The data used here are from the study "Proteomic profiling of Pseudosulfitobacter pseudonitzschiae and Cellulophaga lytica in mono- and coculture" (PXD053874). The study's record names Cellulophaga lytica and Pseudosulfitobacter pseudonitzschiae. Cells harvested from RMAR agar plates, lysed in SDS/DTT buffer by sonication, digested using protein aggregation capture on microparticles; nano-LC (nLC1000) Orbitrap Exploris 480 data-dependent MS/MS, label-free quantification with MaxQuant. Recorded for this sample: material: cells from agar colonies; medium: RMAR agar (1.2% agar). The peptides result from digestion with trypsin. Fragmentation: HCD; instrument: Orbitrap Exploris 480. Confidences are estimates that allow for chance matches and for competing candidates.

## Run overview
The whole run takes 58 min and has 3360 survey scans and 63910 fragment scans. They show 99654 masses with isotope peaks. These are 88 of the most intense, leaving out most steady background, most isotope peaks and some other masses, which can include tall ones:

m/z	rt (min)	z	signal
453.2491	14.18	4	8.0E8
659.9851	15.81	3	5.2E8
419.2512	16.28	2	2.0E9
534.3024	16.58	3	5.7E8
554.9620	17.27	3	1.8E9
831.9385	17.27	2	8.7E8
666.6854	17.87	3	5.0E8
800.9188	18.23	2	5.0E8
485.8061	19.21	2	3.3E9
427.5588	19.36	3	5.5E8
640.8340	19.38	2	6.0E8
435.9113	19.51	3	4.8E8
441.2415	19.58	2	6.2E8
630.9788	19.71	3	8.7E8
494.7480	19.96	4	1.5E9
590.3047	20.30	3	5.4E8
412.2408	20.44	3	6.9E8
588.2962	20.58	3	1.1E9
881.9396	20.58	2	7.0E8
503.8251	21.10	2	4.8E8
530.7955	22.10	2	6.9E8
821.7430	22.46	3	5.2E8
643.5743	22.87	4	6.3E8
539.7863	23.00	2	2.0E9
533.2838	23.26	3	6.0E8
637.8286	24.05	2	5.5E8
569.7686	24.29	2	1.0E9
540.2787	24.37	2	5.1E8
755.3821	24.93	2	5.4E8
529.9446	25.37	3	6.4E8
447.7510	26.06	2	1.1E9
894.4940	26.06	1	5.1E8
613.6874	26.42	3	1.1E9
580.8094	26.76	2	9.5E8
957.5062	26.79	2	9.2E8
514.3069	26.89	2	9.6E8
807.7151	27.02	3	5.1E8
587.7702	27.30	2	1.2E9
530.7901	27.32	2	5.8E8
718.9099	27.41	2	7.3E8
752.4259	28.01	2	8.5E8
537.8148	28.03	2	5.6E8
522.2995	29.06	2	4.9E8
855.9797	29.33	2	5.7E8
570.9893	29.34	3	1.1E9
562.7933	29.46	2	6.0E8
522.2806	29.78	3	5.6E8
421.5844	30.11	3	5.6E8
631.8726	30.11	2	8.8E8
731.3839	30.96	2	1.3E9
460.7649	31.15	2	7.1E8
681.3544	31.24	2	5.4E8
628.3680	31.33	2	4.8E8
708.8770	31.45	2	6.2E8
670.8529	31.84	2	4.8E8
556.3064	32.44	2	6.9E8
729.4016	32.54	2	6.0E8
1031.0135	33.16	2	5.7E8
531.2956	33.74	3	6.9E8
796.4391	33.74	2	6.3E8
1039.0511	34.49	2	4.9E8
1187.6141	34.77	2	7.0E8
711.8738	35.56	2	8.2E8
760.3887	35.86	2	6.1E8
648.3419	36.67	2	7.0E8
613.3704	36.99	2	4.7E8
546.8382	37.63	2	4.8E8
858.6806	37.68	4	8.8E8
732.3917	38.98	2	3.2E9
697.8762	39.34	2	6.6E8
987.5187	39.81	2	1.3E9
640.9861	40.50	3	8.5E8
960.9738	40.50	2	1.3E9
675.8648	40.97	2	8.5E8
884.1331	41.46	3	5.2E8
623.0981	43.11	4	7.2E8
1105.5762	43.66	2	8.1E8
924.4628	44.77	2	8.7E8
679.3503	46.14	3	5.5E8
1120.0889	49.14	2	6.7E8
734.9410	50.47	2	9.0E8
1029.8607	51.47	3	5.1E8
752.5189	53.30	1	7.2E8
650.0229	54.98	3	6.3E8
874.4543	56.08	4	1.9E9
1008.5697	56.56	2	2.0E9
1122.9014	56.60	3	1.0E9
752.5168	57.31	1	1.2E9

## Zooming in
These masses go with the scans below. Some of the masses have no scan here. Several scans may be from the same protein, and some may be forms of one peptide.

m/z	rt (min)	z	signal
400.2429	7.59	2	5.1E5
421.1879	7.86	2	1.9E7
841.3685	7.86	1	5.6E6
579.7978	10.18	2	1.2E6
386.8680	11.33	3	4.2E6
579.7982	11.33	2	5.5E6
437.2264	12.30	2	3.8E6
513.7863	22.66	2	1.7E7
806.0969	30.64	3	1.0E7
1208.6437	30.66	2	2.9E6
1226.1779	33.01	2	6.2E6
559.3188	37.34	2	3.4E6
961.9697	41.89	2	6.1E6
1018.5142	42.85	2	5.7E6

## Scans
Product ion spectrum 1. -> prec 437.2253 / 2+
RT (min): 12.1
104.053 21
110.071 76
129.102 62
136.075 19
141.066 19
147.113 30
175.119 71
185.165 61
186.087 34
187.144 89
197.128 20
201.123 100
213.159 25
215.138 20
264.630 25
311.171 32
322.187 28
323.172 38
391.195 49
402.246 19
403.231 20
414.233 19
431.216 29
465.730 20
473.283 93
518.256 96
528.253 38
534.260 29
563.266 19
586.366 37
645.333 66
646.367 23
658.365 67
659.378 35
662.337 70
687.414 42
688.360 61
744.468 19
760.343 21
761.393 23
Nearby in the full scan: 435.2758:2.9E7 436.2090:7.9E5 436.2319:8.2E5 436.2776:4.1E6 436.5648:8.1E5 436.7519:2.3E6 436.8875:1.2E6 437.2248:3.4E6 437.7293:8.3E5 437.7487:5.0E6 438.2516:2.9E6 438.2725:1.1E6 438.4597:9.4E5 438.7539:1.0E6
Peptide call: ANGIDVER (confidence 0.98)
Annotation:
ion	m/z
y(1)	175.119
b(2)	186.087
y(3)	403.231
y(4)	518.256
y(6)	688.360
Likely interfering peptide: ANTLAQVR, 2+, precursor 436.75. Ions: y(3) 402.246, y(4) 473.283, y(5) 586.366, y(6) 687.414

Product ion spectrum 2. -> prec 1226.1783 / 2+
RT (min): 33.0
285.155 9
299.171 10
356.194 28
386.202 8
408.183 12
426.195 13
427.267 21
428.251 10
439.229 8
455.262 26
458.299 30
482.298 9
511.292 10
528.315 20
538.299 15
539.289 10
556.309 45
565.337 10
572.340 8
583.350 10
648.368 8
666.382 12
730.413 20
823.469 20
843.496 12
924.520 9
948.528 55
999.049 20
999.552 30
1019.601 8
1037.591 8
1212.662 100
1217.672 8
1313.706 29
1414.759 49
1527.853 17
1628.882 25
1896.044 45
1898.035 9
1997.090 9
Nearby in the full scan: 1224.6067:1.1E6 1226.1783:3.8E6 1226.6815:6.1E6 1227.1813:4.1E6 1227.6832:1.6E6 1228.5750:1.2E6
Peptide call: GLQGVTPGLTITTPSGQIGTNPTIK (confidence 0.99)
Annotation:
ion	m/z
int QGV	285.155
b(3)	299.171
b(4)	356.194
int QGVT	386.202
a(5)	427.267
b(5)	455.262
y(4)	458.299
int PGLTI	482.298
a(6)	528.315
b(6)-H2O	538.299
b(6)-NH3	539.289
b(6)	556.309
y(5)	572.340
int PGLTIT	583.350
y(7)	730.413
b(9)	823.469
y(8)	843.496
b(10)	924.520
y(19)^2	948.528
y(20)^2	999.049
y(20)^2+i	999.552
b(11)-H2O	1019.601
b(11)	1037.591
y(12)	1212.662
p-NH3^2	1217.672
y(13)	1313.706
y(14)	1414.759
y(15)	1527.853
y(16)	1628.882
y(19)	1896.044
y(20)	1997.090

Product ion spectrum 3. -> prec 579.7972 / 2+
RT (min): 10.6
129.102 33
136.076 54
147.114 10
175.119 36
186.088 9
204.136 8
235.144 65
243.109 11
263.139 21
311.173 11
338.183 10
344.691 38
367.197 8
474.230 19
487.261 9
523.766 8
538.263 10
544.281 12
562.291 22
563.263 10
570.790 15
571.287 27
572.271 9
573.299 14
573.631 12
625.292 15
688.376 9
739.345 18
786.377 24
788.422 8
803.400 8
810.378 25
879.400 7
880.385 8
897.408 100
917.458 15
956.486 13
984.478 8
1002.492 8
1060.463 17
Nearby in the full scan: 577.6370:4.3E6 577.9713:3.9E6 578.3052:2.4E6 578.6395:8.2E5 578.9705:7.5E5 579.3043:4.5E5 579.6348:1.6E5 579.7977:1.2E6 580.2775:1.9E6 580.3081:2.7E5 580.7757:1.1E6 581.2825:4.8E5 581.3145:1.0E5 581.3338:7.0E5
Compared with scan 1, the neutral mass is about 285.14 Da heavier. The peaks in common include scan 1's b(2) and y(1). Shifted by that mass: scan 1's y(3) to 688.376 (y(5) here), y(4) to 803.400 (y(6) here).
Peptide call: ANGIDVERER (confidence 0.99)
Annotation:
ion	m/z
y(1)	175.119
b(2)	186.088
b(3)	243.109
b(4)-H2O	338.183
y(5)^2	344.691
y(8)^2	487.261
y(9)^2	544.281
p-H2O^2	570.790
p-NH3^2	571.287
y(5)	688.376
y(6)-NH3	786.377
y(6)	803.400
y(8)-NH3	956.486
b(9)	984.478
Likely interfering peptide: VYSANSGNYGK, 2+, precursor 580.27. Ions: y(1) 147.114, y(2) 204.136, b(2) 263.139, y(3) 367.197, y(5) 538.263, y(6) 625.292, y(8) 810.378, y(9) 897.408

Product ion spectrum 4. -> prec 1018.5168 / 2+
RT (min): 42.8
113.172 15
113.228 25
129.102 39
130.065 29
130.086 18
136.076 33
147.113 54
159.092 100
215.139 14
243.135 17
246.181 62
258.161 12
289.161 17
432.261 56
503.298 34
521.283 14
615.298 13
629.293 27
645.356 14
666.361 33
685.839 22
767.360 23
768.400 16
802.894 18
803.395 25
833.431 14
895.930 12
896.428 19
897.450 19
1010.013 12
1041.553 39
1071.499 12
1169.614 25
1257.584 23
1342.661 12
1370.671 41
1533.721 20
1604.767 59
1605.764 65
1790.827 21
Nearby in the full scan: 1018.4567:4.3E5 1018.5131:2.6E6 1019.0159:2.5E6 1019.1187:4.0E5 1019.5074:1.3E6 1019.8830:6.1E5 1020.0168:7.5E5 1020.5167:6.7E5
Peptide call: LEEEGLDREWIYAWVK (confidence 0.99)
Annotation:
ion	m/z
y(1)-H2O	129.102
y(1)-NH3	130.086
imm(Y)	136.076
y(1)	147.113
imm(W)	159.092
a(2)	215.139
b(2)	243.135
y(2)	246.181
y(3)	432.261
y(4)	503.298
b(10)^2	629.293
y(5)	666.361
b(11)^2	685.839
b(12)^2	767.360
y(12)^2	768.400
b(13)^2	802.894
b(13)^2+i	803.395
b(14)^2	895.930
b(14)^2+i	896.428
y(14)^2	897.450
p-NH3^2	1010.013
b(9)	1071.499
b(10)	1257.584
a(11)	1342.661
b(11)	1370.671
b(12)	1533.721
b(13)	1604.767
b(13)+i	1605.764
b(14)	1790.827

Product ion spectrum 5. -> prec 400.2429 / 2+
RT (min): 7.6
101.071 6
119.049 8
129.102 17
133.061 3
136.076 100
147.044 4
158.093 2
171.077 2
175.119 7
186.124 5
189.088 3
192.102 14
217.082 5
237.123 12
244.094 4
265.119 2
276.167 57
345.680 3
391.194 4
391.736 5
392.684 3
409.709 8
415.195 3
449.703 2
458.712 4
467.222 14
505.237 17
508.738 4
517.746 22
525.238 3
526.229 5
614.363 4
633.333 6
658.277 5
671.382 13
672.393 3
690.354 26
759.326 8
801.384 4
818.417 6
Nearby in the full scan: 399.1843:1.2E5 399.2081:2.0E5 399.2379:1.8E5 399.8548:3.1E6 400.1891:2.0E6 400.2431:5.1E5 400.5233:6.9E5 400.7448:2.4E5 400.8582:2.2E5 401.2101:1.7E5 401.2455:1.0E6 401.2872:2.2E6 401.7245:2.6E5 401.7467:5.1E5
Peptide call: KGTGPALR (confidence 0.70); alternatively other (confidence 0.30)
Annotation:
ion	m/z
y(1)-NH3	158.093
y(1)	175.119
b(2)	186.124
p-NH3^2	391.736
y(6)	614.363
y(7)	671.382

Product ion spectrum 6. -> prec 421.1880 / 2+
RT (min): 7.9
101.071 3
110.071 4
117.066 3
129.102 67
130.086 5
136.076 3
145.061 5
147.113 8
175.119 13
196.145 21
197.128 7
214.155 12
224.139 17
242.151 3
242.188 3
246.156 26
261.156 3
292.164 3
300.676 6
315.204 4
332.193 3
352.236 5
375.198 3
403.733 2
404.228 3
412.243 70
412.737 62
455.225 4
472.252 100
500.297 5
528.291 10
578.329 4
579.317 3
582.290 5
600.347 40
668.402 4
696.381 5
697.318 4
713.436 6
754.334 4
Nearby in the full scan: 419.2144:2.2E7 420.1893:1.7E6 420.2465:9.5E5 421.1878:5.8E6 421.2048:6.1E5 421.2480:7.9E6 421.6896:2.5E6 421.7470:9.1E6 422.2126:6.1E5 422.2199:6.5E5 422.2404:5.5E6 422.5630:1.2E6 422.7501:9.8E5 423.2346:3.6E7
Peptide call: SGDSYANK (confidence 0.90)
Annotation:
ion	m/z
a(2)	117.066
y(1)-H2O	129.102
y(1)-NH3	130.086
imm(Y)	136.076
b(2)	145.061
y(1)	147.113
y(2)	261.156
y(3)	332.193
y(5)	582.290
y(6)	697.318
y(7)	754.334

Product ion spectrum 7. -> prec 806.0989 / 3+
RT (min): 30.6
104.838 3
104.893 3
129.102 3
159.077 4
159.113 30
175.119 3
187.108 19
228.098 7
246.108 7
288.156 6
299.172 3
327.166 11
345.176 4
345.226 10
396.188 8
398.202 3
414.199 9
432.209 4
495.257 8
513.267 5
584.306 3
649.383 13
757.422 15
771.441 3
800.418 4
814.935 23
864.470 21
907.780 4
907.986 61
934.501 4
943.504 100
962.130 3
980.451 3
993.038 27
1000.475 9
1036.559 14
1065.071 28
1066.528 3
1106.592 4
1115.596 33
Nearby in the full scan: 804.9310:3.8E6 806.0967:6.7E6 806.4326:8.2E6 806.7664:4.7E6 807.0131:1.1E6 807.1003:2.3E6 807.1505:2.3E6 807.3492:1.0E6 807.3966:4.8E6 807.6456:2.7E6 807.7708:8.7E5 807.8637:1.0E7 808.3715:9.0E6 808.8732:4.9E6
Peptide call: SVTGSVASVDTDVLASRPITDVAR (confidence 0.99)
Annotation:
ion	m/z
int TG	159.077
a(2)	159.113
y(1)	175.119
b(2)	187.108
int TGS-H2O	228.098
int TGS	246.108
b(3)	288.156
b(4)-H2O	327.166
b(4)	345.176
y(3)	345.226
b(5)-H2O	414.199
b(5)	432.209
b(6)-H2O	513.267
b(7)-H2O	584.306
y(12)^2	649.383
y(14)^2	757.422
y(7)	771.441
p-NH3^3	800.418
y(15)^2	814.935
y(16)^2	864.470
y(17)^2	907.986
y(18)-H2O^2	934.501
y(18)^2	943.504
y(19)^2	993.038
y(20)^2	1036.559
y(21)^2	1065.071
y(22)-H2O^2	1106.592
y(22)^2	1115.596

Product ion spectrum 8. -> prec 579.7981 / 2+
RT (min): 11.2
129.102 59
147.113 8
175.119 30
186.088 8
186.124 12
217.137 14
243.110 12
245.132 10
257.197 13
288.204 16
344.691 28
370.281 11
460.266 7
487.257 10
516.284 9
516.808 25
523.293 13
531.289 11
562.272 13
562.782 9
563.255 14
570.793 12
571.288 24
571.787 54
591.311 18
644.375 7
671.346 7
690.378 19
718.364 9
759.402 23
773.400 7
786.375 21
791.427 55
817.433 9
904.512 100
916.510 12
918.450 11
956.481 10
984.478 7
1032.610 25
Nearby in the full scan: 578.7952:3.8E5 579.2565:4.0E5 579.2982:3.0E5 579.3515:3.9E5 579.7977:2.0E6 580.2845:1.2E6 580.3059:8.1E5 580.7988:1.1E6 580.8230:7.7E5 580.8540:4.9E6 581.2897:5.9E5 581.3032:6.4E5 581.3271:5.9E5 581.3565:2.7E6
Same precursor as scan 3. Shared peaks include scan 3's b(2), b(3), b(9), y(1), y(5)^2 and y(8)^2.
Peptide call: ANGIDVERER (confidence 0.99)
Annotation:
ion	m/z
y(1)	175.119
b(2)	186.088
b(3)	243.110
y(5)^2	344.691
y(3)	460.266
y(8)^2	487.257
p-H2O^2	570.793
p-NH3^2	571.288
y(5)-NH3	671.346
y(6)-NH3	786.375
y(8)-NH3	956.481
b(9)	984.478

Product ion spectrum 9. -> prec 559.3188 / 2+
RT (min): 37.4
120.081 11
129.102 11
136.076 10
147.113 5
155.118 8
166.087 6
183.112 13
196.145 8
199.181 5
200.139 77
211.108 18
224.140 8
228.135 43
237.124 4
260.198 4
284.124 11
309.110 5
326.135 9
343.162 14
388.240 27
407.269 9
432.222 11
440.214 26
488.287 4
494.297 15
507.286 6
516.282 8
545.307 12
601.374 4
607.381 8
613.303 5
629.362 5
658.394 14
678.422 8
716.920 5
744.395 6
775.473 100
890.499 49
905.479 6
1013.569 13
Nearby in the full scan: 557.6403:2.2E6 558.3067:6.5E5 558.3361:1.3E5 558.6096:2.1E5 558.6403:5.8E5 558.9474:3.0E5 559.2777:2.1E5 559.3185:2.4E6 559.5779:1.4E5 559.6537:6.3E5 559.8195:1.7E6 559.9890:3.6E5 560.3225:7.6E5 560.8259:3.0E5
Peptide call: NLDPALSFLK (confidence 0.99)
Annotation:
ion	m/z
imm(F)	120.081
y(1)-H2O	129.102
y(1)	147.113
a(2)	200.139
b(2)-NH3	211.108
b(2)	228.135
y(2)	260.198
int DPA	284.124
b(3)-NH3	326.135
b(3)	343.162
y(7)^2	388.240
y(3)	407.269
b(4)	440.214
y(4)	494.297
int PALSF	516.282
y(5)	607.381
y(6)	678.422
y(7)	775.473
y(8)	890.499

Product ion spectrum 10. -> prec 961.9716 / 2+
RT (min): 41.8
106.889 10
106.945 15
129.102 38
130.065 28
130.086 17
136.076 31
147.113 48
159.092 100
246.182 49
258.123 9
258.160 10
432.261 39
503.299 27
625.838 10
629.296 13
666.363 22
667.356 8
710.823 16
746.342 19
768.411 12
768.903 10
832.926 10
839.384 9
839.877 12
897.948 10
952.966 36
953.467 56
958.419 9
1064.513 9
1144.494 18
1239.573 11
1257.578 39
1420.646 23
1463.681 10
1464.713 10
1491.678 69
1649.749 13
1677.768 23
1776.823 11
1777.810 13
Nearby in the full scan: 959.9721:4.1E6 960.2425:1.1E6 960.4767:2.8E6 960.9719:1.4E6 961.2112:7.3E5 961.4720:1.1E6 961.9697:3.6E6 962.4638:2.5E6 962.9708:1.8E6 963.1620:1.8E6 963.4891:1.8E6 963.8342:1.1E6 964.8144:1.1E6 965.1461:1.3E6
Relative to scan 4, this peptide measures about 113.09 Da lighter. Shared peaks include scan 4's y(1), y(2), y(3), y(4), y(5) and y(12)^2. Moved by the same mass, divided by the ion's charge: that scan's b(9) to 958.419 (b(8) here), b(10) to 1144.494 (b(9) here), b(11) to 1257.578 (b(10) here), b(11)^2 to 629.296 (b(10)^2 here), b(12) to 1420.646 (b(11) here).
Peptide call: EEEGLDREWIYAWVK (confidence 0.99)
Annotation:
ion	m/z
y(1)-H2O	129.102
y(1)-NH3	130.086
imm(Y)	136.076
y(1)	147.113
imm(W)	159.092
y(2)	246.182
int AW	258.123
y(3)	432.261
y(4)	503.299
y(9)^2	625.838
b(10)^2	629.296
y(5)	666.363
b(11)^2	710.823
b(12)^2	746.342
y(12)^2	768.411
y(13)^2	832.926
b(13)^2	839.384
p-H2O^2	952.966
p-NH3^2	953.467
b(8)	958.419
b(9)	1144.494
b(10)-H2O	1239.573
b(10)	1257.578
b(11)	1420.646
a(12)	1463.681
b(12)	1491.678
b(13)	1677.768
b(14)	1776.823

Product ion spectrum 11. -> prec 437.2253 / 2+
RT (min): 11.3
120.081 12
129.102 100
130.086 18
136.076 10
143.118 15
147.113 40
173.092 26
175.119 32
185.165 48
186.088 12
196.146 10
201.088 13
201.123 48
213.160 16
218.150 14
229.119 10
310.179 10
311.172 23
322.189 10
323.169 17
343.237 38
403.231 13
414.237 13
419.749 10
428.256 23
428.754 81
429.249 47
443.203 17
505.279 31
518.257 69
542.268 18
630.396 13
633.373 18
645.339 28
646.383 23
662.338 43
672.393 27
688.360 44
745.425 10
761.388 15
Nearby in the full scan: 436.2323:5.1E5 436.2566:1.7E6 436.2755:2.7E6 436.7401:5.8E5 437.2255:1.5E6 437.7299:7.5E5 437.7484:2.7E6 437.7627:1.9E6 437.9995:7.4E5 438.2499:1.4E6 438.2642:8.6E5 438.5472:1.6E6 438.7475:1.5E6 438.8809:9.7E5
Same precursor as scan 1. Shared peaks include that scan's b(2), y(1), y(3), y(4) and y(6).
Peptide call: ANGIDVER (confidence 0.98)
Annotation:
ion	m/z
y(1)	175.119
b(2)	186.088
y(3)	403.231
y(4)	518.257
y(6)	688.360

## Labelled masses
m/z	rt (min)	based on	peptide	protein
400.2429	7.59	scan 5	KGTGPALR (uncertain)	Cytochrome c class I (F0RCI2), if the peptide is right
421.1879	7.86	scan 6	SGDSYANK	Cytochrome c class I (F0RCI2)
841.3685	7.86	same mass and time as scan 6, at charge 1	SGDSYANK	Cytochrome c class I (F0RCI2)
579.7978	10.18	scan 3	ANGIDVERER	Cytochrome c class I (F0RCI2)
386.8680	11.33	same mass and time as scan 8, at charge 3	ANGIDVERER	Cytochrome c class I (F0RCI2)
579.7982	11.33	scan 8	ANGIDVERER	Cytochrome c class I (F0RCI2)
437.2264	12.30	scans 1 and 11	ANGIDVER	Cytochrome c class I (F0RCI2)
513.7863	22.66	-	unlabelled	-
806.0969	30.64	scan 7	SVTGSVASVDTDVLASRPITDVAR	TonB-dependent receptor plug (F0RBW3)
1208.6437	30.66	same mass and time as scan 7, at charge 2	SVTGSVASVDTDVLASRPITDVAR	TonB-dependent receptor plug (F0RBW3)
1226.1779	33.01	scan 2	GLQGVTPGLTITTPSGQIGTNPTIK	TonB-dependent receptor plug (F0RBW3)
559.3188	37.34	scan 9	NLDPALSFLK	TonB-dependent receptor plug (F0RBW3)
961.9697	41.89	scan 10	EEEGLDREWIYAWVK	Cytochrome c class I (F0RCI2)
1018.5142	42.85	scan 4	LEEEGLDREWIYAWVK	Cytochrome c class I (F0RCI2)

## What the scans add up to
- Scans 1, 3, 4, 6, 8, 10 and 11: 5 peptides of Cytochrome c class I (Celly_1856, F0RCI2). These scans cover residues 70-85, 93-100 and 188-197 of its 442 residues. Scan 5 may belong here too.
- Scans 2, 7 and 9: 3 peptides of TonB-dependent receptor plug (Celly_0747, F0RBW3). These scans cover residues 119-167 and 658-667 of its 1074 residues.